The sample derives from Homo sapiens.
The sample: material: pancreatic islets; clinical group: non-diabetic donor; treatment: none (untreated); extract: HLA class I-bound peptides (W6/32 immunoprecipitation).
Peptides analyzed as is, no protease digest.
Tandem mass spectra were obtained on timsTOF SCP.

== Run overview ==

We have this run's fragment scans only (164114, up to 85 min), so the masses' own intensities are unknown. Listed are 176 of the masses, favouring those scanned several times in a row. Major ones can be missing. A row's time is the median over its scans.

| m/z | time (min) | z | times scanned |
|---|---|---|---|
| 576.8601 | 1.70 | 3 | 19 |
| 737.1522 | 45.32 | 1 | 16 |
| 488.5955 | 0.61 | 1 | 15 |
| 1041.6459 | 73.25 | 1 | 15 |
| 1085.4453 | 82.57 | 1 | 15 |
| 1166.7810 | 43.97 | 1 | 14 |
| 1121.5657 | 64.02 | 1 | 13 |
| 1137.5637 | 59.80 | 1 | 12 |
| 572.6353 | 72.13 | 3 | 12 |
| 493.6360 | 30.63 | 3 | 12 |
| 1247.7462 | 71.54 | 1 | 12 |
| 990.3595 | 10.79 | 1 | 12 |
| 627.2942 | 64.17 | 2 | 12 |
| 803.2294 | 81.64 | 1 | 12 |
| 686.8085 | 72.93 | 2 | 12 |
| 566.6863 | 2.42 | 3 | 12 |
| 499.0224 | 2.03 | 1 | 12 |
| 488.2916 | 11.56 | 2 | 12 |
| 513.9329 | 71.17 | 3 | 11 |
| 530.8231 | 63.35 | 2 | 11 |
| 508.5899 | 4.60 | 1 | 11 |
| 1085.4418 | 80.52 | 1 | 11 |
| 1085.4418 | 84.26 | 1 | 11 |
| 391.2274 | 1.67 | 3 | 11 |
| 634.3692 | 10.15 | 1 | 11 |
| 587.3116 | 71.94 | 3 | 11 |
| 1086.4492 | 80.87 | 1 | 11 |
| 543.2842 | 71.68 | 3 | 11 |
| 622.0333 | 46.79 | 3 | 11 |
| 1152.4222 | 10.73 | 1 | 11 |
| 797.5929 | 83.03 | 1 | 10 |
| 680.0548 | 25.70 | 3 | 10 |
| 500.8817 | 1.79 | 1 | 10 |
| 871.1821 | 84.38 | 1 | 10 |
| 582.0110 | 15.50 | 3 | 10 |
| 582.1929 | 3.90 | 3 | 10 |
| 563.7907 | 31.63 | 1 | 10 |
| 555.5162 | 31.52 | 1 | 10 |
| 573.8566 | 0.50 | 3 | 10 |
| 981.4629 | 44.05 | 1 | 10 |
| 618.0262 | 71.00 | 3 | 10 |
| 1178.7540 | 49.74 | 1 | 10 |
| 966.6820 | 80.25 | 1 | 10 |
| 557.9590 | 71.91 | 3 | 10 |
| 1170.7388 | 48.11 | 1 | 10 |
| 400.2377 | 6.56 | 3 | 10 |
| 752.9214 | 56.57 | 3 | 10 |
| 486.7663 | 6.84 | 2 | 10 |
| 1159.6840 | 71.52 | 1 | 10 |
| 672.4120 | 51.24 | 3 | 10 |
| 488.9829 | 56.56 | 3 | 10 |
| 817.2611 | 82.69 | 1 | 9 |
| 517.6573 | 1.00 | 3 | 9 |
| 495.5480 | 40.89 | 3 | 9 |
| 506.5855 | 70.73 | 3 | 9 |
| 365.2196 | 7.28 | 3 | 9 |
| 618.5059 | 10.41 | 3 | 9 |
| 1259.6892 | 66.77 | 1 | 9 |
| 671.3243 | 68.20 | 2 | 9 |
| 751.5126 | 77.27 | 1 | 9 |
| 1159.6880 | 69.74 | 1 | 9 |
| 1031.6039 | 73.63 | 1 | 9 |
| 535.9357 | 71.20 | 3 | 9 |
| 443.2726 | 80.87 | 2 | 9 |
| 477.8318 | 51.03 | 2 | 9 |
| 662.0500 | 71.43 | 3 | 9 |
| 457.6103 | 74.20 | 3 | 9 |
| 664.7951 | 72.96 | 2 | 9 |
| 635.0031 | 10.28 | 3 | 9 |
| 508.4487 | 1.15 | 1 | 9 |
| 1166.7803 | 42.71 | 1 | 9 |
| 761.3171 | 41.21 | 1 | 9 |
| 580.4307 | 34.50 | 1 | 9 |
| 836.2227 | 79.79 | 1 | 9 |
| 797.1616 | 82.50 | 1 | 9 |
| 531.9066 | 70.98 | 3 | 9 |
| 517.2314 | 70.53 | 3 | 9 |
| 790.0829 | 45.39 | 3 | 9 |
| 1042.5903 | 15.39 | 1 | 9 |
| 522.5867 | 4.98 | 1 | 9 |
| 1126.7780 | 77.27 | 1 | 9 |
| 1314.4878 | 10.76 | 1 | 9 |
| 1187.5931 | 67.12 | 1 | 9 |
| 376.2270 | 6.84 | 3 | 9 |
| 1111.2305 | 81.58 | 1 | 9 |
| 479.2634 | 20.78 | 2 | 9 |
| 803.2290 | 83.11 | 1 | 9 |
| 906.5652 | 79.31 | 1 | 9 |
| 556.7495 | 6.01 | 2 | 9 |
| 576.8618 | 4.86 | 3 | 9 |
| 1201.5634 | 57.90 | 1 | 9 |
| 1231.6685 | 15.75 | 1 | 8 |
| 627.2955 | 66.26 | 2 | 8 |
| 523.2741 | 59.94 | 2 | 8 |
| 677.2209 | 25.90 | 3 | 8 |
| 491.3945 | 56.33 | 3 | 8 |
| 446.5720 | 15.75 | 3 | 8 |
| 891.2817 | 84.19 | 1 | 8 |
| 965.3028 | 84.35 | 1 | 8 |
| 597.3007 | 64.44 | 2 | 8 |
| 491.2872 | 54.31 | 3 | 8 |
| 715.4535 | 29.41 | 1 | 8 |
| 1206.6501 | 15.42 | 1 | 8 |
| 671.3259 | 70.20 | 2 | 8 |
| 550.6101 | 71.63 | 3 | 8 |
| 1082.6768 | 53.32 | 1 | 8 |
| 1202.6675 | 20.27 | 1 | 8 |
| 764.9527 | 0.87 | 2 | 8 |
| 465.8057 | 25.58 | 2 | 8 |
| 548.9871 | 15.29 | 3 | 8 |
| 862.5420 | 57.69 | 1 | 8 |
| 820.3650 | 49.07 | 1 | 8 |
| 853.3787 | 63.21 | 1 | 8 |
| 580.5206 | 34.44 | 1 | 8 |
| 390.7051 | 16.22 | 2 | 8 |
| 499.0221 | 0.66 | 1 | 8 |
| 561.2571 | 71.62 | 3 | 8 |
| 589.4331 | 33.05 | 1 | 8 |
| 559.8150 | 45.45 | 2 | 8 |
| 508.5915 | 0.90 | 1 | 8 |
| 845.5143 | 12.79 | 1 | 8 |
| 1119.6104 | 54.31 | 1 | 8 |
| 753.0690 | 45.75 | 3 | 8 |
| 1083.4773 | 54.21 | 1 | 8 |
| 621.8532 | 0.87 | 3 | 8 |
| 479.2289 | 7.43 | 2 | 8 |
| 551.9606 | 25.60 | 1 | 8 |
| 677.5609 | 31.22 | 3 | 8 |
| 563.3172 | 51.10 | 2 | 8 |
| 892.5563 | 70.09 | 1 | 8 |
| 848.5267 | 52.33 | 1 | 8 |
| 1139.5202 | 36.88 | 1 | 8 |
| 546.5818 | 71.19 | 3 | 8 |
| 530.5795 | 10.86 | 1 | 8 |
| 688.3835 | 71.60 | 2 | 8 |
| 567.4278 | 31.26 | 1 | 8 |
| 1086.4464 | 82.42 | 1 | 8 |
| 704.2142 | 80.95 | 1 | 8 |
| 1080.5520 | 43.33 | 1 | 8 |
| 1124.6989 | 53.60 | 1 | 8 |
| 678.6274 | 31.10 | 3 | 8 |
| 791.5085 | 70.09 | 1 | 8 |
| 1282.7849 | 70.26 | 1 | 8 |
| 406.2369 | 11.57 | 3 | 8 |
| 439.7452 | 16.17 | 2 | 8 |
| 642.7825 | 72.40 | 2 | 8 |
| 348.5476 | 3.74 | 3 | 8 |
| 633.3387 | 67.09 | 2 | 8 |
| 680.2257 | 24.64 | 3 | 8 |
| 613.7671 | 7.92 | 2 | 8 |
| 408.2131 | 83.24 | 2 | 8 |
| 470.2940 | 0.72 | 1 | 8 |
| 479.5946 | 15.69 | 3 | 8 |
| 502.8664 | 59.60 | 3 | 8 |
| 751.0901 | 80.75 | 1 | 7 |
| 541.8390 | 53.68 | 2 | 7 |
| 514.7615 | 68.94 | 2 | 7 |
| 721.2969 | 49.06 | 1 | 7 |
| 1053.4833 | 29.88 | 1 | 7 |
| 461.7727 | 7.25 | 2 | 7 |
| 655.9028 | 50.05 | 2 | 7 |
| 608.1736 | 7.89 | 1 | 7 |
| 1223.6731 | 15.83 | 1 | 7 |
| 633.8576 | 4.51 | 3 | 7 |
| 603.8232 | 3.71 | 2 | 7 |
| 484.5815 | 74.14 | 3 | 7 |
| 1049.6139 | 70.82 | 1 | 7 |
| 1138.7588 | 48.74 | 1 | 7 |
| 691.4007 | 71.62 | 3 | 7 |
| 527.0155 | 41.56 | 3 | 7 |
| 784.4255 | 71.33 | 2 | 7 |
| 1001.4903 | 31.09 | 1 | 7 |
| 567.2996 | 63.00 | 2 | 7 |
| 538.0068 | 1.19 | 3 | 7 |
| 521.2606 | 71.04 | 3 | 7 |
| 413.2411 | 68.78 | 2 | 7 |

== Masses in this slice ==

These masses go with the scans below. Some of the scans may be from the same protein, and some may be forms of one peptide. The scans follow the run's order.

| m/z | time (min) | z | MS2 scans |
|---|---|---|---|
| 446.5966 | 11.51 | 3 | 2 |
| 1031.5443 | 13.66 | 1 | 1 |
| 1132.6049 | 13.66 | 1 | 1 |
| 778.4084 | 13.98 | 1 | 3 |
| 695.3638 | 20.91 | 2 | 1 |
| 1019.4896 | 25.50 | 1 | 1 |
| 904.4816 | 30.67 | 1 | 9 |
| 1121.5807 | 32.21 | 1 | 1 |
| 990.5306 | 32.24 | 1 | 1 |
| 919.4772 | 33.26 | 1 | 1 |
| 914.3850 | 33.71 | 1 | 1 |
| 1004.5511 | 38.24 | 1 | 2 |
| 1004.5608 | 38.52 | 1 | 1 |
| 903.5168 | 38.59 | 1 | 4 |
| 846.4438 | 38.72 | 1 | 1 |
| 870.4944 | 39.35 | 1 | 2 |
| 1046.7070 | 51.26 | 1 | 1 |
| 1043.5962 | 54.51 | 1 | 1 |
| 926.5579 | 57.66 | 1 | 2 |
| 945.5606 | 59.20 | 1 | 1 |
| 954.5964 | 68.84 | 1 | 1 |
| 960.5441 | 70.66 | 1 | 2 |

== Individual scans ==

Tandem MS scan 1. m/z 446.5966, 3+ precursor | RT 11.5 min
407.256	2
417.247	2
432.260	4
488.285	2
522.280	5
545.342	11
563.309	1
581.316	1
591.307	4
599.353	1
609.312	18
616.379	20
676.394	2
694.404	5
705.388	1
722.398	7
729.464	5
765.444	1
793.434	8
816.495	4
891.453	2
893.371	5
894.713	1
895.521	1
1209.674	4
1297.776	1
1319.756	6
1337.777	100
Possible identities:
1. RLHDSLAIERK	0.99
What each peak is:
407.256	2	b(3)
417.247	2	unassigned
432.260	4	y(3)
488.285	2	unassigned
522.280	5	b(4)
545.342	11	y(4)
563.309	1	unassigned
581.316	1	a(5)
591.307	4	b(5)-H2O
599.353	1	y(5)-NH3
609.312	18	b(5)
616.379	20	y(5)
676.394	2	unassigned
694.404	5	a(6)
705.388	1	unassigned
722.398	7	b(6)
729.464	5	y(6)
765.444	1	a(7)
793.434	8	b(7)
816.495	4	y(7)
891.453	2	unassigned
893.371	5	unassigned
894.713	1	unassigned
895.521	1	unassigned
1209.674	4	unassigned
1297.776	1	unassigned
1319.756	6	unassigned
1337.777	100	prec

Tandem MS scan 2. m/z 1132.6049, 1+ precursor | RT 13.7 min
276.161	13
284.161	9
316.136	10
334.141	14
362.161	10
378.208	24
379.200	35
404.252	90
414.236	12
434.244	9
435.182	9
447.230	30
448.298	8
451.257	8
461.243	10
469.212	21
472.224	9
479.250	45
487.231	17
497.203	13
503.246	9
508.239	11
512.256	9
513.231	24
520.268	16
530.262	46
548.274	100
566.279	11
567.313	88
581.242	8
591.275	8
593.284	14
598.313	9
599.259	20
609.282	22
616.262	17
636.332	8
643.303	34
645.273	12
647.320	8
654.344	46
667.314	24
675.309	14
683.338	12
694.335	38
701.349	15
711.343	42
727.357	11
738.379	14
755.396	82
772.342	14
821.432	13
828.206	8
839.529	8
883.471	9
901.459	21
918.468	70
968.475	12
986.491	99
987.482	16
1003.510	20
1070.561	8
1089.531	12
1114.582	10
Possible identities:
1. TIYTSYKEK	0.99
What each peak is:
276.161	13	y(2)
284.161	9	unassigned
316.136	10	unassigned
334.141	14	unassigned
362.161	10	unassigned
378.208	24	b(3)
379.200	35	SYK internal
404.252	90	y(3)
414.236	12	unassigned
434.244	9	unassigned
435.182	9	unassigned
447.230	30	unassigned
448.298	8	unassigned
451.257	8	a(4)
461.243	10	b(4)-H2O
469.212	21	unassigned
472.224	9	unassigned
479.250	45	b(4)
487.231	17	unassigned
497.203	13	unassigned
503.246	9	unassigned
508.239	11	SYKE internal
512.256	9	unassigned
513.231	24	unassigned
520.268	16	unassigned
530.262	46	unassigned
548.274	100	b(5)-H2O
566.279	11	b(5)
567.313	88	y(4)
581.242	8	unassigned
591.275	8	unassigned
593.284	14	unassigned
598.313	9	unassigned
599.259	20	unassigned
609.282	22	unassigned
616.262	17	unassigned
636.332	8	y(5)-H2O
643.303	34	unassigned
645.273	12	unassigned
647.320	8	unassigned
654.344	46	y(5)
667.314	24	unassigned
675.309	14	unassigned
683.338	12	unassigned
694.335	38	unassigned
701.349	15	unassigned
711.343	42	b(6)-H2O
727.357	11	unassigned
738.379	14	y(6)-NH3
755.396	82	y(6)
772.342	14	unassigned
821.432	13	unassigned
828.206	8	unassigned
839.529	8	unassigned
883.471	9	unassigned
901.459	21	y(7)-NH3
918.468	70	y(7)
968.475	12	b(8)-H2O
986.491	99	b(8)
987.482	16	b(8) isotope
1003.510	20	unassigned
1070.561	8	unassigned
1089.531	12	unassigned
1114.582	10	prec-H2O

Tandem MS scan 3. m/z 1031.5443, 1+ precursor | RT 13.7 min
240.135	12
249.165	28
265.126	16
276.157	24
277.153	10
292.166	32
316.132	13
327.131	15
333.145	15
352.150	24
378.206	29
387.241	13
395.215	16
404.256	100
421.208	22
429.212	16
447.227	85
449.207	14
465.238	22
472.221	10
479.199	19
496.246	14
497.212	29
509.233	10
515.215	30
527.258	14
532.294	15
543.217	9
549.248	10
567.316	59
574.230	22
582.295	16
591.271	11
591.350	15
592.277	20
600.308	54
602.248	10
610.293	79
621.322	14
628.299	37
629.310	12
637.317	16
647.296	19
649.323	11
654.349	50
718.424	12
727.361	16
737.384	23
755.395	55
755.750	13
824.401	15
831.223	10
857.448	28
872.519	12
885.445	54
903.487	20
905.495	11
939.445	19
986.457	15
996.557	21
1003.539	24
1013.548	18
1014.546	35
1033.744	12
Against scan 2, the neutral mass is about 101.06 Da lighter. Shared peaks include scan 2's y(2), y(3), y(4), y(5) and y(6). Moved by the same mass: scan 2's b(3) to 277.15 (b(2) here), b(8) to 885.45 (b(7) here).
Possible identities:
1. IYTSYKEK	0.99
What each peak is:
240.135	12	unassigned
249.165	28	a(2)
265.126	16	unassigned
276.157	24	y(2)
277.153	10	b(2)
292.166	32	YK internal
316.132	13	unassigned
327.131	15	unassigned
333.145	15	unassigned
352.150	24	YTS internal
378.206	29	b(3)
387.241	13	unassigned
395.215	16	unassigned
404.256	100	y(3)
421.208	22	YKE internal
429.212	16	unassigned
447.227	85	b(4)-H2O
449.207	14	unassigned
465.238	22	b(4)
472.221	10	unassigned
479.199	19	unassigned
496.246	14	unassigned
497.212	29	unassigned
509.233	10	unassigned
515.215	30	YTSY internal
527.258	14	unassigned
532.294	15	unassigned
543.217	9	unassigned
549.248	10	unassigned
567.316	59	y(4)
574.230	22	unassigned
582.295	16	unassigned
591.271	11	unassigned
591.350	15	unassigned
592.277	20	unassigned
600.308	54	a(5)
602.248	10	unassigned
610.293	79	b(5)-H2O
621.322	14	unassigned
628.299	37	b(5)
629.310	12	b(5) isotope
637.317	16	y(5)-NH3
647.296	19	unassigned
649.323	11	unassigned
654.349	50	y(5)
718.424	12	unassigned
727.361	16	unassigned
737.384	23	y(6)-H2O
755.395	55	y(6)
755.750	13	unassigned
824.401	15	unassigned
831.223	10	unassigned
857.448	28	a(7)
872.519	12	unassigned
885.445	54	b(7)
903.487	20	unassigned
905.495	11	unassigned
939.445	19	unassigned
986.457	15	unassigned
996.557	21	unassigned
1003.539	24	unassigned
1013.548	18	prec-H2O
1014.546	35	unassigned
1033.744	12	unassigned

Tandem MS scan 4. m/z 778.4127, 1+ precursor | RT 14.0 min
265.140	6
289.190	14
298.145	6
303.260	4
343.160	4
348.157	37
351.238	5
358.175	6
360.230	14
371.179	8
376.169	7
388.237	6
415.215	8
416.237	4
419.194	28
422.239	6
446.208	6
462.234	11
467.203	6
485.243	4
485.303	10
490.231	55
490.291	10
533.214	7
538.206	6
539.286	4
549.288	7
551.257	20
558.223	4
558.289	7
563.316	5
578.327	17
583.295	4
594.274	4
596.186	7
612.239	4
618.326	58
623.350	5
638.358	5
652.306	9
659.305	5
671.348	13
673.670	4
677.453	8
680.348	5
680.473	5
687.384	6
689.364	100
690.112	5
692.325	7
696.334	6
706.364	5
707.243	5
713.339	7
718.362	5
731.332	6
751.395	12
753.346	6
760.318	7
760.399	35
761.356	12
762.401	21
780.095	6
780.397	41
Possible identities:
1. AEFAAKAA	0.99
What each peak is:
265.140	6	unassigned
289.190	14	y(3)
298.145	6	unassigned
303.260	4	unassigned
343.160	4	unassigned
348.157	37	b(3)
351.238	5	unassigned
358.175	6	unassigned
360.230	14	unassigned
371.179	8	unassigned
376.169	7	unassigned
388.237	6	unassigned
415.215	8	unassigned
416.237	4	unassigned
419.194	28	b(4)
422.239	6	unassigned
446.208	6	unassigned
462.234	11	a(5)
467.203	6	unassigned
485.243	4	unassigned
485.303	10	unassigned
490.231	55	b(5)
490.291	10	unassigned
533.214	7	unassigned
538.206	6	unassigned
539.286	4	unassigned
549.288	7	unassigned
551.257	20	unassigned
558.223	4	unassigned
558.289	7	unassigned
563.316	5	unassigned
578.327	17	y(6)
583.295	4	unassigned
594.274	4	unassigned
596.186	7	unassigned
612.239	4	unassigned
618.326	58	b(6)
623.350	5	unassigned
638.358	5	unassigned
652.306	9	unassigned
659.305	5	unassigned
671.348	13	b(7)-H2O
673.670	4	unassigned
677.453	8	unassigned
680.348	5	unassigned
680.473	5	unassigned
687.384	6	unassigned
689.364	100	b(7)
690.112	5	unassigned
692.325	7	unassigned
696.334	6	unassigned
706.364	5	unassigned
707.243	5	unassigned
713.339	7	unassigned
718.362	5	unassigned
731.332	6	unassigned
751.395	12	unassigned
753.346	6	unassigned
760.318	7	unassigned
760.399	35	prec-H2O
761.356	12	unassigned
762.401	21	unassigned
780.095	6	unassigned
780.397	41	unassigned

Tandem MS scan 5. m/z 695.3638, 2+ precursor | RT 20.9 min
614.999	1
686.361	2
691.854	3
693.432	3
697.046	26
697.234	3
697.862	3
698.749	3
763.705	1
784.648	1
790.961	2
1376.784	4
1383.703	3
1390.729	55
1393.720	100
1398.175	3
Possible identities: no reliable match

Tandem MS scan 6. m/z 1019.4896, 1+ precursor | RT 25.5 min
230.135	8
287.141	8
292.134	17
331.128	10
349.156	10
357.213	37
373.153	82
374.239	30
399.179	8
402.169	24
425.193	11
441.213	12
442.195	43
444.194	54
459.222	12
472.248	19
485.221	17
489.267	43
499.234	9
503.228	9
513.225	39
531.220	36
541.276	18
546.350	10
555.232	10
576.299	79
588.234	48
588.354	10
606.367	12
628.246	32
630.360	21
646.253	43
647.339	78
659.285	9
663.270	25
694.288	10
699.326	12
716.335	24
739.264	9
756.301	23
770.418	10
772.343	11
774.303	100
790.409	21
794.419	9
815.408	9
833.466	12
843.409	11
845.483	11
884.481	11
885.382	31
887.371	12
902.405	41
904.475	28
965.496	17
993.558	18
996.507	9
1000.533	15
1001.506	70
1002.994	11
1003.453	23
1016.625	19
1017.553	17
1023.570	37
Possible identities:
1. DAWASDQKV	0.99
What each peak is:
230.135	8	unassigned
287.141	8	unassigned
292.134	17	unassigned
331.128	10	SDQ internal
349.156	10	unassigned
357.213	37	unassigned
373.153	82	b(3)
374.239	30	y(3)
399.179	8	unassigned
402.169	24	ASDQ internal
425.193	11	unassigned
441.213	12	unassigned
442.195	43	unassigned
444.194	54	b(4)
459.222	12	SDQK internal
472.248	19	y(4)-NH3
485.221	17	unassigned
489.267	43	y(4)
499.234	9	unassigned
503.228	9	a(5)
513.225	39	b(5)-H2O
531.220	36	b(5)
541.276	18	unassigned
546.350	10	unassigned
555.232	10	unassigned
576.299	79	y(5)
588.234	48	unassigned
588.354	10	unassigned
606.367	12	unassigned
628.246	32	b(6)-H2O
630.360	21	unassigned
646.253	43	b(6)
647.339	78	y(6)
659.285	9	unassigned
663.270	25	unassigned
694.288	10	unassigned
699.326	12	unassigned
716.335	24	unassigned
739.264	9	unassigned
756.301	23	b(7)-H2O
770.418	10	unassigned
772.343	11	unassigned
774.303	100	b(7)
790.409	21	unassigned
794.419	9	unassigned
815.408	9	y(7)-H2O
833.466	12	unassigned
843.409	11	unassigned
845.483	11	unassigned
884.481	11	unassigned
885.382	31	b(8)-NH3
887.371	12	unassigned
902.405	41	b(8)
904.475	28	y(8)
965.496	17	unassigned
993.558	18	unassigned
996.507	9	unassigned
1000.533	15	unassigned
1001.506	70	unassigned
1002.994	11	unassigned
1003.453	23	unassigned
1016.625	19	unassigned
1017.553	17	unassigned
1023.570	37	unassigned

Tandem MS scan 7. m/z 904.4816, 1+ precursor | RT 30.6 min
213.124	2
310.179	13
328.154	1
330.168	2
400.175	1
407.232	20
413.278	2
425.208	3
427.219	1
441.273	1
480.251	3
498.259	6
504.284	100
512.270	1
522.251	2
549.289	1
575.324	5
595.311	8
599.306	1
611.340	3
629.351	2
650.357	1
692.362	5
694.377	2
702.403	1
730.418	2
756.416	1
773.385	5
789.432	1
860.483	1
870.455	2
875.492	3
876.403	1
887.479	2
Possible identities:
1. TEVAPPPPP	0.90
What each peak is:
213.124	2	y(2)
310.179	13	y(3)
328.154	1	unassigned
330.168	2	b(3)
400.175	1	unassigned
407.232	20	y(4)
413.278	2	unassigned
425.208	3	unassigned
427.219	1	unassigned
441.273	1	unassigned
480.251	3	b(5)-H2O
498.259	6	b(5)
504.284	100	y(5)
512.270	1	unassigned
522.251	2	unassigned
549.289	1	unassigned
575.324	5	y(6)
595.311	8	b(6)
599.306	1	unassigned
611.340	3	unassigned
629.351	2	unassigned
650.357	1	unassigned
692.362	5	b(7)
694.377	2	unassigned
702.403	1	unassigned
730.418	2	unassigned
756.416	1	unassigned
773.385	5	unassigned
789.432	1	b(8)
860.483	1	unassigned
870.455	2	unassigned
875.492	3	unassigned
876.403	1	unassigned
887.479	2	unassigned

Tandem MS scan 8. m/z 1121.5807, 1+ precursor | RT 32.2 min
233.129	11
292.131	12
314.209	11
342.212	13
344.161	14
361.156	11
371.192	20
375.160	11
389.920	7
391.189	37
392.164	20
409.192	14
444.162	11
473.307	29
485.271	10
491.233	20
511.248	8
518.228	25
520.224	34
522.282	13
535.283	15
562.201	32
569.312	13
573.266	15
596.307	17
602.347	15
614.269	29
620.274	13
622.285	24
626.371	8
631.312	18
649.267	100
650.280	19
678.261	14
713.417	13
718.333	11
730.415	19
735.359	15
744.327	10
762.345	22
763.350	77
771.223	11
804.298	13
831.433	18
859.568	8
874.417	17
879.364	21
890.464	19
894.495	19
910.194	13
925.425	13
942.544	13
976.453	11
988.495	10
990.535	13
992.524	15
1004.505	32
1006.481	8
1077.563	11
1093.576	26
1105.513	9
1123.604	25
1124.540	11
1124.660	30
Possible identities:
1. MPYQEIKNV	0.99
What each peak is:
233.129	11	unassigned
292.131	12	unassigned
314.209	11	unassigned
342.212	13	y(3)-H2O
344.161	14	unassigned
361.156	11	unassigned
371.192	20	QEI internal
375.160	11	unassigned
389.920	7	unassigned
391.189	37	unassigned
392.164	20	b(3)
409.192	14	unassigned
444.162	11	unassigned
473.307	29	y(4)
485.271	10	EIKN internal
491.233	20	unassigned
511.248	8	unassigned
518.228	25	PYQE internal
520.224	34	b(4)
522.282	13	unassigned
535.283	15	unassigned
562.201	32	unassigned
569.312	13	unassigned
573.266	15	unassigned
596.307	17	unassigned
602.347	15	y(5)
614.269	29	unassigned
620.274	13	unassigned
622.285	24	unassigned
626.371	8	unassigned
631.312	18	PYQEI internal
649.267	100	b(5)
650.280	19	b(5) isotope
678.261	14	unassigned
713.417	13	unassigned
718.333	11	unassigned
730.415	19	y(6)
735.359	15	unassigned
744.327	10	b(6)-H2O
762.345	22	b(6)
763.350	77	unassigned
771.223	11	unassigned
804.298	13	unassigned
831.433	18	unassigned
859.568	8	unassigned
874.417	17	unassigned
879.364	21	unassigned
890.464	19	b(7)
894.495	19	unassigned
910.194	13	unassigned
925.425	13	unassigned
942.544	13	unassigned
976.453	11	unassigned
988.495	10	unassigned
990.535	13	y(8)
992.524	15	unassigned
1004.505	32	b(8)
1006.481	8	unassigned
1077.563	11	unassigned
1093.576	26	unassigned
1105.513	9	unassigned
1123.604	25	unassigned
1124.540	11	unassigned
1124.660	30	unassigned

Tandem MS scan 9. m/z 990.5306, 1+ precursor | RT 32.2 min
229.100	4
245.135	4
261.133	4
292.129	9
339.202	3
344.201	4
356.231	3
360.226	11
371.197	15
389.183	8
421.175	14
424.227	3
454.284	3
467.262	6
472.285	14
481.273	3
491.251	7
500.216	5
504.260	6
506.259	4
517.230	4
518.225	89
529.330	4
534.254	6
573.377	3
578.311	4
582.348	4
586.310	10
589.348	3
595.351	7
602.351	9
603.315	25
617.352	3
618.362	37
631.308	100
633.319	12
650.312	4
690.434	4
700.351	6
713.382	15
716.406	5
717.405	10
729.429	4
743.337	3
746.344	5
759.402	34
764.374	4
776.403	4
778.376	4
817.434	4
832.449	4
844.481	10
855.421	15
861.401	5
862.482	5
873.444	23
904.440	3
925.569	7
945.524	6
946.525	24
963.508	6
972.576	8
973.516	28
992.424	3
Against scan 8, the neutral mass is about 131.05 Da lighter. Shared peaks include scan 8's y(5). Moved by the same mass: scan 8's b(4) to 389.18 (b(3) here), b(5) to 518.23 (b(4) here), b(6) to 631.31 (b(5) here), b(7) to 759.40 (b(6) here), b(8) to 873.44 (b(7) here).
Possible identities:
1. PYQEIKNV	0.99
What each peak is:
229.100	4	unassigned
245.135	4	unassigned
261.133	4	unassigned
292.129	9	YQ internal
339.202	3	unassigned
344.201	4	unassigned
356.231	3	IKN internal
360.226	11	y(3)
371.197	15	QEI internal
389.183	8	b(3)
421.175	14	YQE internal
424.227	3	unassigned
454.284	3	unassigned
467.262	6	unassigned
472.285	14	unassigned
481.273	3	unassigned
491.251	7	unassigned
500.216	5	b(4)-H2O
504.260	6	unassigned
506.259	4	unassigned
517.230	4	unassigned
518.225	89	b(4)
529.330	4	unassigned
534.254	6	YQEI internal
573.377	3	unassigned
578.311	4	unassigned
582.348	4	unassigned
586.310	10	unassigned
589.348	3	unassigned
595.351	7	unassigned
602.351	9	y(5)
603.315	25	a(5)
617.352	3	unassigned
618.362	37	unassigned
631.308	100	b(5)
633.319	12	unassigned
650.312	4	unassigned
690.434	4	unassigned
700.351	6	unassigned
713.382	15	y(6)-NH3
716.406	5	unassigned
717.405	10	unassigned
729.429	4	unassigned
743.337	3	unassigned
746.344	5	unassigned
759.402	34	b(6)
764.374	4	unassigned
776.403	4	unassigned
778.376	4	unassigned
817.434	4	unassigned
832.449	4	unassigned
844.481	10	unassigned
855.421	15	unassigned
861.401	5	unassigned
862.482	5	unassigned
873.444	23	b(7)
904.440	3	unassigned
925.569	7	unassigned
945.524	6	unassigned
946.525	24	unassigned
963.508	6	unassigned
972.576	8	unassigned
973.516	28	unassigned
992.424	3	unassigned

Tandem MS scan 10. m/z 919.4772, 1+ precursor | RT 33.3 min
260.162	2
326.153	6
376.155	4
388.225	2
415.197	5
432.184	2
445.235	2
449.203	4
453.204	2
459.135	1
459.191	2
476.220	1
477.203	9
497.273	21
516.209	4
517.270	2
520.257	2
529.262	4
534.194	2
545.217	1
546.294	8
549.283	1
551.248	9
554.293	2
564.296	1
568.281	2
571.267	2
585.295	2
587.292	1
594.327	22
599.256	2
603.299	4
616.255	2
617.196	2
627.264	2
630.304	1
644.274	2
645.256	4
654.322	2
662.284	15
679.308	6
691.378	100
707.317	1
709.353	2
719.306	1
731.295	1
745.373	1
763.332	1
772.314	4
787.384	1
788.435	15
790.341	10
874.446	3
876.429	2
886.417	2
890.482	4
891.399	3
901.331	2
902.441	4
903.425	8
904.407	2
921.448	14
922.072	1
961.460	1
Possible identities:
1. MPPPPPQGV	0.99
What each peak is:
260.162	2	unassigned
326.153	6	b(3)
376.155	4	unassigned
388.225	2	unassigned
415.197	5	unassigned
432.184	2	unassigned
445.235	2	unassigned
449.203	4	unassigned
453.204	2	unassigned
459.135	1	unassigned
459.191	2	unassigned
476.220	1	unassigned
477.203	9	unassigned
497.273	21	y(5)
516.209	4	unassigned
517.270	2	PPPPQ internal
520.257	2	b(5)
529.262	4	unassigned
534.194	2	unassigned
545.217	1	unassigned
546.294	8	unassigned
549.283	1	unassigned
551.248	9	unassigned
554.293	2	unassigned
564.296	1	unassigned
568.281	2	unassigned
571.267	2	unassigned
585.295	2	unassigned
587.292	1	unassigned
594.327	22	y(6)
599.256	2	unassigned
603.299	4	unassigned
616.255	2	unassigned
617.196	2	unassigned
627.264	2	unassigned
630.304	1	unassigned
644.274	2	unassigned
645.256	4	unassigned
654.322	2	unassigned
662.284	15	unassigned
679.308	6	unassigned
691.378	100	y(7)
707.317	1	unassigned
709.353	2	unassigned
719.306	1	unassigned
731.295	1	unassigned
745.373	1	b(7)
763.332	1	unassigned
772.314	4	unassigned
787.384	1	unassigned
788.435	15	y(8)
790.341	10	unassigned
874.446	3	unassigned
876.429	2	unassigned
886.417	2	unassigned
890.482	4	unassigned
891.399	3	unassigned
901.331	2	unassigned
902.441	4	prec-NH3
903.425	8	unassigned
904.407	2	unassigned
921.448	14	unassigned
922.072	1	unassigned
961.460	1	unassigned

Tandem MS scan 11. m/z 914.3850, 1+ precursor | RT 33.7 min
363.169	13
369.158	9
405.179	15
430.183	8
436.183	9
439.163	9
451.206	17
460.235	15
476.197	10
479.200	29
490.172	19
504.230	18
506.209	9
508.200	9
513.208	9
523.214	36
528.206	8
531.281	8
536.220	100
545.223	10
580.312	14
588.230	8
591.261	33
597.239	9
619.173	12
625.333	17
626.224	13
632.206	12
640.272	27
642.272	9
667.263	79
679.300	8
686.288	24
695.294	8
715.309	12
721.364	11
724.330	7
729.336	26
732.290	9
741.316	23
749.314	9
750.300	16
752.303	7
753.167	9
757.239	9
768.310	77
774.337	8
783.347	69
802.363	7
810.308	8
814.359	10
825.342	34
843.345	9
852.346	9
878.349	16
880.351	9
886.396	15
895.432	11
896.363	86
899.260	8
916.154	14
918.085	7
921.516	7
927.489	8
Possible identities:
1. MPYSGMTGA	0.99
What each peak is:
363.169	13	unassigned
369.158	9	unassigned
405.179	15	PYSG internal
430.183	8	unassigned
436.183	9	y(5)
439.163	9	YSGM internal
451.206	17	a(4)
460.235	15	unassigned
476.197	10	unassigned
479.200	29	b(4)
490.172	19	unassigned
504.230	18	unassigned
506.209	9	unassigned
508.200	9	unassigned
513.208	9	unassigned
523.214	36	y(6)
528.206	8	unassigned
531.281	8	unassigned
536.220	100	b(5)
545.223	10	unassigned
580.312	14	unassigned
588.230	8	unassigned
591.261	33	unassigned
597.239	9	unassigned
619.173	12	unassigned
625.333	17	unassigned
626.224	13	unassigned
632.206	12	unassigned
640.272	27	unassigned
642.272	9	unassigned
667.263	79	b(6)
679.300	8	unassigned
686.288	24	y(7)
695.294	8	unassigned
715.309	12	unassigned
721.364	11	unassigned
724.330	7	unassigned
729.336	26	unassigned
732.290	9	unassigned
741.316	23	unassigned
749.314	9	unassigned
750.300	16	b(7)-H2O
752.303	7	unassigned
753.167	9	unassigned
757.239	9	unassigned
768.310	77	b(7)
774.337	8	unassigned
783.347	69	y(8)
802.363	7	unassigned
810.308	8	unassigned
814.359	10	unassigned
825.342	34	b(8)
843.345	9	unassigned
852.346	9	unassigned
878.349	16	unassigned
880.351	9	unassigned
886.396	15	unassigned
895.432	11	unassigned
896.363	86	prec-H2O
899.260	8	unassigned
916.154	14	unassigned
918.085	7	unassigned
921.516	7	unassigned
927.489	8	unassigned

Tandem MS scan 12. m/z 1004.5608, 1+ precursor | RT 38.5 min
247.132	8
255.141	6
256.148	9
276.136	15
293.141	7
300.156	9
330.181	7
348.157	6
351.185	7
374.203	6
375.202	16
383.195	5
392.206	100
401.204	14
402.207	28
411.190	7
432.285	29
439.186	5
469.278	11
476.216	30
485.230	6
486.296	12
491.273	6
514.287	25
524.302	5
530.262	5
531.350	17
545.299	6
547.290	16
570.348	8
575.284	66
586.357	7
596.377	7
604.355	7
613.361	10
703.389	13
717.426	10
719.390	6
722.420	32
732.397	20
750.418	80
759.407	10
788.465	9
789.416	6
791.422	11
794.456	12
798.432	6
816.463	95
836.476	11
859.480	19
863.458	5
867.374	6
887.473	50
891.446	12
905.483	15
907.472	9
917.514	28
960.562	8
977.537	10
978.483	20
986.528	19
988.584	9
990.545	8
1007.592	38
Possible identities:
1. TLADLVHHV	0.99
What each peak is:
247.132	8	unassigned
255.141	6	y(2)
256.148	9	unassigned
276.136	15	unassigned
293.141	7	unassigned
300.156	9	LAD internal
330.181	7	unassigned
348.157	6	unassigned
351.185	7	unassigned
374.203	6	unassigned
375.202	16	unassigned
383.195	5	b(4)-H2O
392.206	100	y(3)
401.204	14	b(4)
402.207	28	unassigned
411.190	7	unassigned
432.285	29	unassigned
439.186	5	unassigned
469.278	11	unassigned
476.216	30	unassigned
485.230	6	unassigned
486.296	12	a(5)
491.273	6	y(4)
514.287	25	b(5)
524.302	5	unassigned
530.262	5	unassigned
531.350	17	unassigned
545.299	6	unassigned
547.290	16	unassigned
570.348	8	unassigned
575.284	66	unassigned
586.357	7	unassigned
596.377	7	unassigned
604.355	7	y(5)
613.361	10	b(6)
703.389	13	unassigned
717.426	10	unassigned
719.390	6	y(6)
722.420	32	a(7)
732.397	20	b(7)-H2O
750.418	80	b(7)
759.407	10	unassigned
788.465	9	unassigned
789.416	6	unassigned
791.422	11	unassigned
794.456	12	unassigned
798.432	6	unassigned
816.463	95	unassigned
836.476	11	unassigned
859.480	19	a(8)
863.458	5	unassigned
867.374	6	unassigned
887.473	50	b(8)
891.446	12	unassigned
905.483	15	unassigned
907.472	9	unassigned
917.514	28	unassigned
960.562	8	unassigned
977.537	10	unassigned
978.483	20	unassigned
986.528	19	prec-H2O
988.584	9	unassigned
990.545	8	unassigned
1007.592	38	unassigned

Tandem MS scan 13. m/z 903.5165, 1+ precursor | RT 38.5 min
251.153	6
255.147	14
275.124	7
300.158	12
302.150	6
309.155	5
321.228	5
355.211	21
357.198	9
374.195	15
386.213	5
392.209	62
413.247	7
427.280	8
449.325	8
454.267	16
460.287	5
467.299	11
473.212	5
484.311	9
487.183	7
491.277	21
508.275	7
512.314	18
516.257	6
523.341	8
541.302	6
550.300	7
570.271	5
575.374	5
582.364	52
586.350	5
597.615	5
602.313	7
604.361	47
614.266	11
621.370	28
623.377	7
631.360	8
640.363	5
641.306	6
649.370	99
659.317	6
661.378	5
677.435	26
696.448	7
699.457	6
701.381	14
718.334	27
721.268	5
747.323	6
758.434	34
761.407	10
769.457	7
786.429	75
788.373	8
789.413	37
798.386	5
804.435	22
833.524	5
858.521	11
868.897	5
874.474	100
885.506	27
Relative to scan 12, the neutral mass is about 101.04 Da lighter. The peaks in common include scan 12's y(2), y(3), y(4) and y(5). Moved by the same mass: that scan's b(4) to 300.16 (b(3) here), b(5) to 413.25 (b(4) here), b(6) to 512.31 (b(5) here), b(7) to 649.37 (b(6) here), b(8) to 786.43 (b(7) here).
Possible identities:
1. LADLVHHV	0.99
What each peak is:
251.153	6	unassigned
255.147	14	y(2)
275.124	7	unassigned
300.158	12	b(3)
302.150	6	unassigned
309.155	5	unassigned
321.228	5	unassigned
355.211	21	unassigned
357.198	9	unassigned
374.195	15	y(3)-H2O
386.213	5	unassigned
392.209	62	y(3)
413.247	7	b(4)
427.280	8	unassigned
449.325	8	unassigned
454.267	16	unassigned
460.287	5	unassigned
467.299	11	unassigned
473.212	5	unassigned
484.311	9	a(5)
487.183	7	unassigned
491.277	21	y(4)
508.275	7	unassigned
512.314	18	b(5)
516.257	6	unassigned
523.341	8	unassigned
541.302	6	unassigned
550.300	7	unassigned
570.271	5	unassigned
575.374	5	unassigned
582.364	52	unassigned
586.350	5	unassigned
597.615	5	unassigned
602.313	7	unassigned
604.361	47	y(5)
614.266	11	unassigned
621.370	28	a(6)
623.377	7	unassigned
631.360	8	b(6)-H2O
640.363	5	unassigned
641.306	6	unassigned
649.370	99	b(6)
659.317	6	unassigned
661.378	5	unassigned
677.435	26	unassigned
696.448	7	unassigned
699.457	6	unassigned
701.381	14	y(6)-H2O
718.334	27	unassigned
721.268	5	unassigned
747.323	6	unassigned
758.434	34	a(7)
761.407	10	unassigned
769.457	7	unassigned
786.429	75	b(7)
788.373	8	unassigned
789.413	37	unassigned
798.386	5	unassigned
804.435	22	unassigned
833.524	5	unassigned
858.521	11	unassigned
868.897	5	unassigned
874.474	100	unassigned
885.506	27	prec-H2O

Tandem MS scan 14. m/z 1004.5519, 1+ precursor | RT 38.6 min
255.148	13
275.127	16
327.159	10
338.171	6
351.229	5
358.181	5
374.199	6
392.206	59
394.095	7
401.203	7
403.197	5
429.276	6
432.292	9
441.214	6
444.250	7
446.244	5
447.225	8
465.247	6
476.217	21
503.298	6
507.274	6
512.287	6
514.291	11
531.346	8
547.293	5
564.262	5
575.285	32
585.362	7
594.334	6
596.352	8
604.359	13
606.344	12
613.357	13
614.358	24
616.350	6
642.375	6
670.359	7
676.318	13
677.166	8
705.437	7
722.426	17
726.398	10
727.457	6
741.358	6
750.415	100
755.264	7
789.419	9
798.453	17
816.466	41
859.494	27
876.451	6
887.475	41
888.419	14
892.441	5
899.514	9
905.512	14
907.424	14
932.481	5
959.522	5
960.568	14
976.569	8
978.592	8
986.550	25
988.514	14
The same precursor as scan 12 and at about the same time. Shared peaks include that scan's b(4), b(5), b(6), b(7), b(8), y(2), y(3) and y(5).
Possible identities:
1. TLADLVHHV	0.99
What each peak is:
255.148	13	y(2)
275.127	16	unassigned
327.159	10	unassigned
338.171	6	unassigned
351.229	5	unassigned
358.181	5	unassigned
374.199	6	y(3)-H2O
392.206	59	y(3)
394.095	7	unassigned
401.203	7	b(4)
403.197	5	unassigned
429.276	6	unassigned
432.292	9	unassigned
441.214	6	unassigned
444.250	7	unassigned
446.244	5	unassigned
447.225	8	unassigned
465.247	6	DLVH internal
476.217	21	unassigned
503.298	6	unassigned
507.274	6	unassigned
512.287	6	unassigned
514.291	11	b(5)
531.346	8	unassigned
547.293	5	unassigned
564.262	5	unassigned
575.285	32	unassigned
585.362	7	a(6)
594.334	6	unassigned
596.352	8	unassigned
604.359	13	y(5)
606.344	12	unassigned
613.357	13	b(6)
614.358	24	unassigned
616.350	6	unassigned
642.375	6	unassigned
670.359	7	unassigned
676.318	13	unassigned
677.166	8	unassigned
705.437	7	unassigned
722.426	17	a(7)
726.398	10	unassigned
727.457	6	unassigned
741.358	6	unassigned
750.415	100	b(7)
755.264	7	unassigned
789.419	9	unassigned
798.453	17	unassigned
816.466	41	unassigned
859.494	27	unassigned
876.451	6	unassigned
887.475	41	b(8)
888.419	14	unassigned
892.441	5	unassigned
899.514	9	unassigned
905.512	14	unassigned
907.424	14	unassigned
932.481	5	unassigned
959.522	5	unassigned
960.568	14	unassigned
976.569	8	unassigned
978.592	8	unassigned
986.550	25	prec-H2O
988.514	14	unassigned

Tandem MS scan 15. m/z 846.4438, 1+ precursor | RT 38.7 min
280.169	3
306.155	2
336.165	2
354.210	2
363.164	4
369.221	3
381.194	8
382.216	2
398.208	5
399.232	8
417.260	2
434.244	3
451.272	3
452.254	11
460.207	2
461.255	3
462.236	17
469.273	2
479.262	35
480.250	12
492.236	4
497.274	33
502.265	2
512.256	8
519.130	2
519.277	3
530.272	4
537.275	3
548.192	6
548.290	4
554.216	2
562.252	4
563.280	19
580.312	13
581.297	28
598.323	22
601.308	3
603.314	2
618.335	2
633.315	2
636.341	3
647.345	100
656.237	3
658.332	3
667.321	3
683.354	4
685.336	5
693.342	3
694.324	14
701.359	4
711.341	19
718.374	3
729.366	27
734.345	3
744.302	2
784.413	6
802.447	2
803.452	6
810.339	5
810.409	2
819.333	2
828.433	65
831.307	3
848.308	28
Possible identities:
1. QAPTVTMV	0.99
What each peak is:
280.169	3	unassigned
306.155	2	unassigned
336.165	2	unassigned
354.210	2	unassigned
363.164	4	unassigned
369.221	3	APTV internal
381.194	8	unassigned
382.216	2	unassigned
398.208	5	b(4)
399.232	8	PTVT internal
417.260	2	unassigned
434.244	3	unassigned
451.272	3	unassigned
452.254	11	unassigned
460.207	2	unassigned
461.255	3	unassigned
462.236	17	unassigned
469.273	2	a(5)
479.262	35	b(5)-H2O
480.250	12	b(5)-NH3
492.236	4	unassigned
497.274	33	b(5)
502.265	2	unassigned
512.256	8	unassigned
519.130	2	unassigned
519.277	3	unassigned
530.272	4	PTVTM internal
537.275	3	unassigned
548.192	6	unassigned
548.290	4	unassigned
554.216	2	unassigned
562.252	4	unassigned
563.280	19	unassigned
580.312	13	b(6)-H2O
581.297	28	b(6)-NH3
598.323	22	b(6)
601.308	3	unassigned
603.314	2	unassigned
618.335	2	unassigned
633.315	2	unassigned
636.341	3	unassigned
647.345	100	y(6)
656.237	3	unassigned
658.332	3	unassigned
667.321	3	unassigned
683.354	4	unassigned
685.336	5	unassigned
693.342	3	unassigned
694.324	14	unassigned
701.359	4	a(7)
711.341	19	b(7)-H2O
718.374	3	y(7)
729.366	27	b(7)
734.345	3	unassigned
744.302	2	unassigned
784.413	6	unassigned
802.447	2	unassigned
803.452	6	unassigned
810.339	5	unassigned
810.409	2	unassigned
819.333	2	unassigned
828.433	65	prec-H2O
831.307	3	unassigned
848.308	28	unassigned

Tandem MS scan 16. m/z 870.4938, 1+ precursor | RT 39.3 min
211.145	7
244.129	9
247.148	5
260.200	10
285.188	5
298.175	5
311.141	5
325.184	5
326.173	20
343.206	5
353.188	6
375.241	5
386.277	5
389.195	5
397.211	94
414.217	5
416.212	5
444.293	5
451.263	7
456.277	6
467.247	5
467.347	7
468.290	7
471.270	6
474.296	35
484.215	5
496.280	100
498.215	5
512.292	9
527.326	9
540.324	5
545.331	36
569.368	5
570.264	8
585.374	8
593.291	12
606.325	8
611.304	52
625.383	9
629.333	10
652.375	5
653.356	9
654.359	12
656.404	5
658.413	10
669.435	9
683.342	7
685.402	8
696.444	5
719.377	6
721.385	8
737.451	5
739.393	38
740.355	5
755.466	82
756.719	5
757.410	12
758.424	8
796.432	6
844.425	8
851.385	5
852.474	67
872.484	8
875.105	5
Possible identities:
1. DPLAVDKI	0.99
What each peak is:
211.145	7	PL internal
244.129	9	DK internal
247.148	5	unassigned
260.200	10	y(2)
285.188	5	unassigned
298.175	5	a(3)
311.141	5	unassigned
325.184	5	unassigned
326.173	20	b(3)
343.206	5	unassigned
353.188	6	unassigned
375.241	5	unassigned
386.277	5	unassigned
389.195	5	unassigned
397.211	94	b(4)
414.217	5	unassigned
416.212	5	unassigned
444.293	5	unassigned
451.263	7	unassigned
456.277	6	y(4)-H2O
467.247	5	unassigned
467.347	7	unassigned
468.290	7	a(5)
471.270	6	unassigned
474.296	35	y(4)
484.215	5	unassigned
496.280	100	b(5)
498.215	5	unassigned
512.292	9	unassigned
527.326	9	y(5)-H2O
540.324	5	unassigned
545.331	36	y(5)
569.368	5	unassigned
570.264	8	unassigned
585.374	8	unassigned
593.291	12	b(6)-H2O
606.325	8	unassigned
611.304	52	b(6)
625.383	9	unassigned
629.333	10	unassigned
652.375	5	unassigned
653.356	9	unassigned
654.359	12	unassigned
656.404	5	unassigned
658.413	10	y(6)
669.435	9	unassigned
683.342	7	unassigned
685.402	8	unassigned
696.444	5	unassigned
719.377	6	unassigned
721.385	8	b(7)-H2O
737.451	5	y(7)-H2O
739.393	38	b(7)
740.355	5	unassigned
755.466	82	y(7)
756.719	5	unassigned
757.410	12	unassigned
758.424	8	unassigned
796.432	6	unassigned
844.425	8	unassigned
851.385	5	unassigned
852.474	67	prec-H2O
872.484	8	unassigned
875.105	5	unassigned

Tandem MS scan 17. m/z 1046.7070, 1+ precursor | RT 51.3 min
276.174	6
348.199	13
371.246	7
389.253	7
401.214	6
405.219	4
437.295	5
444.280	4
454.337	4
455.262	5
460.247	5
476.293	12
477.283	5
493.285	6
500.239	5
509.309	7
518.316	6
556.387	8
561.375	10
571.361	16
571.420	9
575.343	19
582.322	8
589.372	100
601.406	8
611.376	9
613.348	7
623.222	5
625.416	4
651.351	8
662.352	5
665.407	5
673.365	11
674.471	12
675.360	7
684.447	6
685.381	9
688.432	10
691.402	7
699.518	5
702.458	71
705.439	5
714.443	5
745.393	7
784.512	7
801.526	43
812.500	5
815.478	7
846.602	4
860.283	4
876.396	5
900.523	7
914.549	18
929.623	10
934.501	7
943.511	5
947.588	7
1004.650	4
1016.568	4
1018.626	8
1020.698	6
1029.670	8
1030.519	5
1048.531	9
Possible identities:
1. SLFKLIVKV	0.99
What each peak is:
276.174	6	FK internal
348.199	13	b(3)
371.246	7	unassigned
389.253	7	LFK internal
401.214	6	unassigned
405.219	4	unassigned
437.295	5	unassigned
444.280	4	unassigned
454.337	4	KLIV internal
455.262	5	unassigned
460.247	5	unassigned
476.293	12	b(4)
477.283	5	unassigned
493.285	6	unassigned
500.239	5	unassigned
509.309	7	unassigned
518.316	6	unassigned
556.387	8	unassigned
561.375	10	a(5)
571.361	16	b(5)-H2O
571.420	9	y(5)
575.343	19	unassigned
582.322	8	unassigned
589.372	100	b(5)
601.406	8	unassigned
611.376	9	unassigned
613.348	7	unassigned
623.222	5	unassigned
625.416	4	unassigned
651.351	8	unassigned
662.352	5	unassigned
665.407	5	unassigned
673.365	11	unassigned
674.471	12	a(6)
675.360	7	unassigned
684.447	6	b(6)-H2O
685.381	9	unassigned
688.432	10	unassigned
691.402	7	unassigned
699.518	5	y(6)
702.458	71	b(6)
705.439	5	unassigned
714.443	5	unassigned
745.393	7	unassigned
784.512	7	b(7)-NH3
801.526	43	b(7)
812.500	5	unassigned
815.478	7	unassigned
846.602	4	unassigned
860.283	4	unassigned
876.396	5	unassigned
900.523	7	unassigned
914.549	18	unassigned
929.623	10	b(8)
934.501	7	unassigned
943.511	5	unassigned
947.588	7	unassigned
1004.650	4	unassigned
1016.568	4	unassigned
1018.626	8	unassigned
1020.698	6	unassigned
1029.670	8	prec-NH3
1030.519	5	unassigned
1048.531	9	unassigned

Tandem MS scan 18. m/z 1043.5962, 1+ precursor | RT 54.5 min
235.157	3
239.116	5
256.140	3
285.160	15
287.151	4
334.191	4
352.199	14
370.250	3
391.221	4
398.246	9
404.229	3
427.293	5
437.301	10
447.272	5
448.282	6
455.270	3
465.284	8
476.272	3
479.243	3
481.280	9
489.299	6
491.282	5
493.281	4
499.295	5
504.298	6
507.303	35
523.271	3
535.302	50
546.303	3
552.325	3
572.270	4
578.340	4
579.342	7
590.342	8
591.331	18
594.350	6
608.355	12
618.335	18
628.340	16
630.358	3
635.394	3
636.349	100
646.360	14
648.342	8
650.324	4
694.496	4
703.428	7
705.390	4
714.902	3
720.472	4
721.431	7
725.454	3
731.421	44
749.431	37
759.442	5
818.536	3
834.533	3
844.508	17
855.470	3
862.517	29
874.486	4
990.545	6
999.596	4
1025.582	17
Possible identities:
1. GLNLHTLLY	0.99
What each peak is:
235.157	3	unassigned
239.116	5	HT internal
256.140	3	unassigned
285.160	15	b(3)
287.151	4	unassigned
334.191	4	LHT-H2O internal
352.199	14	LHT internal
370.250	3	a(4)
391.221	4	unassigned
398.246	9	b(4)
404.229	3	unassigned
427.293	5	unassigned
437.301	10	unassigned
447.272	5	unassigned
448.282	6	unassigned
455.270	3	unassigned
465.284	8	LHTL internal
476.272	3	unassigned
479.243	3	unassigned
481.280	9	unassigned
489.299	6	unassigned
491.282	5	y(4)-H2O
493.281	4	unassigned
499.295	5	unassigned
504.298	6	unassigned
507.303	35	a(5)
523.271	3	unassigned
535.302	50	b(5)
546.303	3	unassigned
552.325	3	unassigned
572.270	4	unassigned
578.340	4	unassigned
579.342	7	unassigned
590.342	8	unassigned
591.331	18	unassigned
594.350	6	unassigned
608.355	12	a(6)
618.335	18	b(6)-H2O
628.340	16	y(5)-H2O
630.358	3	unassigned
635.394	3	unassigned
636.349	100	b(6)
646.360	14	y(5)
648.342	8	unassigned
650.324	4	unassigned
694.496	4	unassigned
703.428	7	unassigned
705.390	4	unassigned
714.902	3	unassigned
720.472	4	unassigned
721.431	7	a(7)
725.454	3	unassigned
731.421	44	b(7)-H2O
749.431	37	b(7)
759.442	5	y(6)
818.536	3	unassigned
834.533	3	a(8)
844.508	17	b(8)-H2O
855.470	3	y(7)-H2O
862.517	29	b(8)
874.486	4	unassigned
990.545	6	unassigned
999.596	4	unassigned
1025.582	17	prec-H2O

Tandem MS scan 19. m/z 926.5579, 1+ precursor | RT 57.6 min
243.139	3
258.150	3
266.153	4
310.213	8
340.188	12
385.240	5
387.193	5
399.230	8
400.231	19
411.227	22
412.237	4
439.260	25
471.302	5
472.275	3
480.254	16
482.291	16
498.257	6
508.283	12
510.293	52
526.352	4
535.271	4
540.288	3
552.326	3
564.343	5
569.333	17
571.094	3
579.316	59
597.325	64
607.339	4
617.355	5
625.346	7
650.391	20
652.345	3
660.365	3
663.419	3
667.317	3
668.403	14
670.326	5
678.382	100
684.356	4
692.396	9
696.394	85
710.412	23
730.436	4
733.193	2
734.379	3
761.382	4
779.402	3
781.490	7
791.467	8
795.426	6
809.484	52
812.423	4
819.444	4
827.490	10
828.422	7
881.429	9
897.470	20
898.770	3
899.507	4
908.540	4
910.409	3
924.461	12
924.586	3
Possible identities:
1. VPLEASVLV	0.99
What each peak is:
243.139	3	LE internal
258.150	3	ASV internal
266.153	4	unassigned
310.213	8	b(3)
340.188	12	PLE internal
385.240	5	unassigned
387.193	5	EASV internal
399.230	8	unassigned
400.231	19	unassigned
411.227	22	PLEA internal
412.237	4	PLEA internal isotope
439.260	25	b(4)
471.302	5	unassigned
472.275	3	unassigned
480.254	16	unassigned
482.291	16	a(5)
498.257	6	PLEAS internal
508.283	12	unassigned
510.293	52	b(5)
526.352	4	unassigned
535.271	4	unassigned
540.288	3	unassigned
552.326	3	unassigned
564.343	5	unassigned
569.333	17	a(6)
571.094	3	unassigned
579.316	59	b(6)-H2O
597.325	64	b(6)
607.339	4	unassigned
617.355	5	y(6)
625.346	7	unassigned
650.391	20	unassigned
652.345	3	unassigned
660.365	3	unassigned
663.419	3	unassigned
667.317	3	unassigned
668.403	14	a(7)
670.326	5	unassigned
678.382	100	b(7)-H2O
684.356	4	unassigned
692.396	9	unassigned
696.394	85	b(7)
710.412	23	unassigned
730.436	4	y(7)
733.193	2	unassigned
734.379	3	unassigned
761.382	4	unassigned
779.402	3	unassigned
781.490	7	a(8)
791.467	8	b(8)-H2O
795.426	6	unassigned
809.484	52	b(8)
812.423	4	unassigned
819.444	4	unassigned
827.490	10	y(8)
828.422	7	unassigned
881.429	9	unassigned
897.470	20	unassigned
898.770	3	unassigned
899.507	4	unassigned
908.540	4	prec-H2O
910.409	3	unassigned
924.461	12	unassigned
924.586	3	unassigned

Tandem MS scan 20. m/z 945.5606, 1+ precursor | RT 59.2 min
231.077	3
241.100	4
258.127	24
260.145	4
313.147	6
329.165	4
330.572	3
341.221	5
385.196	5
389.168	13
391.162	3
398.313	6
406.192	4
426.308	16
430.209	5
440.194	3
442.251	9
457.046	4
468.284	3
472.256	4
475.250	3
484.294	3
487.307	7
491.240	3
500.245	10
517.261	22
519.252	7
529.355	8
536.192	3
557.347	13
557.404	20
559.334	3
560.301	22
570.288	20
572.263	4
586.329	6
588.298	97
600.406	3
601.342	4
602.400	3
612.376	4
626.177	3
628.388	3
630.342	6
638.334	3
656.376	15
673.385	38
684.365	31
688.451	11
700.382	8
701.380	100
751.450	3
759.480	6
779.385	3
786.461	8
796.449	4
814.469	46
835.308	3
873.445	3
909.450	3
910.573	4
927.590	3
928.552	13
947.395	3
Possible identities:
1. WAMKALLI	0.99
What each peak is:
231.077	3	unassigned
241.100	4	unassigned
258.127	24	b(2)
260.145	4	MK internal
313.147	6	unassigned
329.165	4	unassigned
330.572	3	unassigned
341.221	5	unassigned
385.196	5	unassigned
389.168	13	b(3)
391.162	3	unassigned
398.313	6	unassigned
406.192	4	unassigned
426.308	16	KALL internal
430.209	5	unassigned
440.194	3	unassigned
442.251	9	unassigned
457.046	4	unassigned
468.284	3	unassigned
472.256	4	unassigned
475.250	3	unassigned
484.294	3	unassigned
487.307	7	unassigned
491.240	3	unassigned
500.245	10	b(4)-NH3
517.261	22	b(4)
519.252	7	unassigned
529.355	8	unassigned
536.192	3	unassigned
557.347	13	unassigned
557.404	20	y(5)
559.334	3	unassigned
560.301	22	a(5)
570.288	20	b(5)-H2O
572.263	4	unassigned
586.329	6	unassigned
588.298	97	b(5)
600.406	3	unassigned
601.342	4	unassigned
602.400	3	unassigned
612.376	4	unassigned
626.177	3	unassigned
628.388	3	unassigned
630.342	6	unassigned
638.334	3	unassigned
656.376	15	unassigned
673.385	38	a(6)
684.365	31	b(6)-NH3
688.451	11	y(6)
700.382	8	unassigned
701.380	100	b(6)
751.450	3	unassigned
759.480	6	y(7)
779.385	3	unassigned
786.461	8	a(7)
796.449	4	b(7)-H2O
814.469	46	b(7)
835.308	3	unassigned
873.445	3	unassigned
909.450	3	unassigned
910.573	4	unassigned
927.590	3	unassigned
928.552	13	prec-NH3
947.395	3	unassigned

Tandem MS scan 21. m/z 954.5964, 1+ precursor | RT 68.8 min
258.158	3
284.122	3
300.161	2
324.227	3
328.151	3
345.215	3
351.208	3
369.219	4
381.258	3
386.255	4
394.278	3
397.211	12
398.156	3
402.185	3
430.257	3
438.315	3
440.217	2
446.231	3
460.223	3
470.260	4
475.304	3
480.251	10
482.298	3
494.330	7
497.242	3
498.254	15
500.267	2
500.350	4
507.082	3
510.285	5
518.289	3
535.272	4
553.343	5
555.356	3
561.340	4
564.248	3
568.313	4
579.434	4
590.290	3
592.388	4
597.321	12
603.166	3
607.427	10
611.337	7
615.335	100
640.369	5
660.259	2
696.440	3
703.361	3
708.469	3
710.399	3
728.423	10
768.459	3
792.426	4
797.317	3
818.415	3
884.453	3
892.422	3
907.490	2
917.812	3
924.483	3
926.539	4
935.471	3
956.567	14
Possible identities:
1. LLLPGLETV	0.99
What each peak is:
258.158	3	unassigned
284.122	3	unassigned
300.161	2	GLE internal
324.227	3	LLP internal
328.151	3	unassigned
345.215	3	unassigned
351.208	3	unassigned
369.219	4	unassigned
381.258	3	LLPG internal
386.255	4	unassigned
394.278	3	unassigned
397.211	12	PGLE internal
398.156	3	unassigned
402.185	3	unassigned
430.257	3	unassigned
438.315	3	unassigned
440.217	2	unassigned
446.231	3	unassigned
460.223	3	unassigned
470.260	4	unassigned
475.304	3	unassigned
480.251	10	unassigned
482.298	3	unassigned
494.330	7	b(5)
497.242	3	unassigned
498.254	15	PGLET internal
500.267	2	y(5)-H2O
500.350	4	unassigned
507.082	3	unassigned
510.285	5	unassigned
518.289	3	y(5)
535.272	4	unassigned
553.343	5	unassigned
555.356	3	unassigned
561.340	4	unassigned
564.248	3	unassigned
568.313	4	unassigned
579.434	4	a(6)
590.290	3	unassigned
592.388	4	unassigned
597.321	12	y(6)-H2O
603.166	3	unassigned
607.427	10	b(6)
611.337	7	unassigned
615.335	100	y(6)
640.369	5	unassigned
660.259	2	unassigned
696.440	3	unassigned
703.361	3	unassigned
708.469	3	unassigned
710.399	3	y(7)-H2O
728.423	10	y(7)
768.459	3	unassigned
792.426	4	unassigned
797.317	3	unassigned
818.415	3	unassigned
884.453	3	unassigned
892.422	3	unassigned
907.490	2	unassigned
917.812	3	unassigned
924.483	3	unassigned
926.539	4	unassigned
935.471	3	unassigned
956.567	14	unassigned

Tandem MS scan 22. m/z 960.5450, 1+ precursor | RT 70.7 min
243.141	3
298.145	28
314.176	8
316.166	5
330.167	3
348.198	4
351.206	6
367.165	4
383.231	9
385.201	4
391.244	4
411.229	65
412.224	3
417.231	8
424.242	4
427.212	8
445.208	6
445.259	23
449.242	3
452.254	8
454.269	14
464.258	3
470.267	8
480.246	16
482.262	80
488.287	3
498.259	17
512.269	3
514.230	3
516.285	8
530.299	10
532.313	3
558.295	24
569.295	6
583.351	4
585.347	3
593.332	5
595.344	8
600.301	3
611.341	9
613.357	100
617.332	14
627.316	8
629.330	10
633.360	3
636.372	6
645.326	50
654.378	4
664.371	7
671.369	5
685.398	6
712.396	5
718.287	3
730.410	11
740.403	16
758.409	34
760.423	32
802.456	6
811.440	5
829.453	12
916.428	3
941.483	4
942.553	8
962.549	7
Possible identities:
1. SLFPAELAL	0.99
What each peak is:
243.141	3	unassigned
298.145	28	PAE internal
314.176	8	AEL internal
316.166	5	FPA internal
330.167	3	unassigned
348.198	4	b(3)
351.206	6	unassigned
367.165	4	unassigned
383.231	9	unassigned
385.201	4	unassigned
391.244	4	unassigned
411.229	65	PAEL internal
412.224	3	unassigned
417.231	8	unassigned
424.242	4	unassigned
427.212	8	unassigned
445.208	6	FPAE internal
445.259	23	b(4)
449.242	3	unassigned
452.254	8	unassigned
454.269	14	unassigned
464.258	3	unassigned
470.267	8	unassigned
480.246	16	unassigned
482.262	80	PAELA internal
488.287	3	a(5)
498.259	17	unassigned
512.269	3	unassigned
514.230	3	unassigned
516.285	8	b(5)
530.299	10	unassigned
532.313	3	unassigned
558.295	24	unassigned
569.295	6	unassigned
583.351	4	unassigned
585.347	3	unassigned
593.332	5	unassigned
595.344	8	y(6)-H2O
600.301	3	unassigned
611.341	9	unassigned
613.357	100	y(6)
617.332	14	a(6)
627.316	8	b(6)-H2O
629.330	10	unassigned
633.360	3	unassigned
636.372	6	unassigned
645.326	50	b(6)
654.378	4	unassigned
664.371	7	unassigned
671.369	5	unassigned
685.398	6	unassigned
712.396	5	unassigned
718.287	3	unassigned
730.410	11	a(7)
740.403	16	b(7)-H2O
758.409	34	b(7)
760.423	32	y(7)
802.456	6	unassigned
811.440	5	b(8)-H2O
829.453	12	b(8)
916.428	3	unassigned
941.483	4	unassigned
942.553	8	prec-H2O
962.549	7	unassigned

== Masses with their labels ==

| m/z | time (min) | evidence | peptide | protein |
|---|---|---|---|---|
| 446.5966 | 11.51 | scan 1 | RLHDSLAIERK | SPCS2 |
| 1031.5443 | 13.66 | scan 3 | IYTSYKEK | SPCS2 |
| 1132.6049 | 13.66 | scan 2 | TIYTSYKEK | SPCS2 |
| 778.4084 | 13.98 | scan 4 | AEFAAKAA | FOXK1 |
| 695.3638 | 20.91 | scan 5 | not assigned | - |
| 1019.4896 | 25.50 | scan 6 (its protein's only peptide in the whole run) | DAWASDQKV | VPS35L (rests on one peptide) |
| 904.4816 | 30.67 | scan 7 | TEVAPPPPP | CHD4 |
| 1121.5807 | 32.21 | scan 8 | MPYQEIKNV | DIAPH1 |
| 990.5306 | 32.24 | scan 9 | PYQEIKNV | DIAPH1 |
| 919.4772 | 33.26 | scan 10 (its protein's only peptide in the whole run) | MPPPPPQGV | RAD21 (rests on one peptide) |
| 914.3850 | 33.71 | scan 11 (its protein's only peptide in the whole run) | MPYSGMTGA | FRK (rests on one peptide) |
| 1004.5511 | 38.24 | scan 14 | TLADLVHHV | TRRAP |
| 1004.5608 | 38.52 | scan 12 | TLADLVHHV | TRRAP |
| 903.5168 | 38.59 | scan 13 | LADLVHHV | TRRAP |
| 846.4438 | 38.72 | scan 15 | QAPTVTMV | FOXK1 |
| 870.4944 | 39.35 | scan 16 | DPLAVDKI | S100A10 |
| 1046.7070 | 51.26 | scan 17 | SLFKLIVKV | RIF1 |
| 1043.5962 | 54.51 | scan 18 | GLNLHTLLY | HSPG2 |
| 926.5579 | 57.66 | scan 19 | VPLEASVLV | HSPG2 |
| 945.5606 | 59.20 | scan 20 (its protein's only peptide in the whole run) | WAMKALLI | PTDSS1 (rests on one peptide) |
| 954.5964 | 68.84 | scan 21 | LLLPGLETV | RIF1 |
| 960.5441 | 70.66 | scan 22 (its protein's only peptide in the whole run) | SLFPAELAL | TRUB1 (rests on one peptide) |

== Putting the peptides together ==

- Scans 1, 2 and 3: 3 peptides of Signal peptidase complex subunit 2 (SPCS2, Q15005). These scans cover residues 129-137 and 214-224 of its 226 residues.
- Scans 4 and 15: 2 peptides of Forkhead box protein K1 (FOXK1, P85037). These scans cover residues 280-287 and 518-525 of its 733 residues.
- Scans 8 and 9: 2 peptides of Protein diaphanous homolog 1 (DIAPH1, O60610). These scans cover residues 869-877 of its 1272 residues.
- Scans 12, 13 and 14: 2 peptides of Transformation/transcription domain-associated protein (TRRAP, Q9Y4A5). These scans cover residues 378-386 of its 3859 residues.
- Scans 17 and 21: 2 peptides of Telomere-associated protein RIF1 (RIF1, Q5UIP0). These scans cover residues 802-810 and 964-972 of its 2472 residues.
- Scans 18 and 19: 2 peptides of Basement membrane-specific heparan sulfate proteoglycan core protein (HSPG2, P98160). These scans cover residues 2414-2422 and 4045-4053 of its 4391 residues.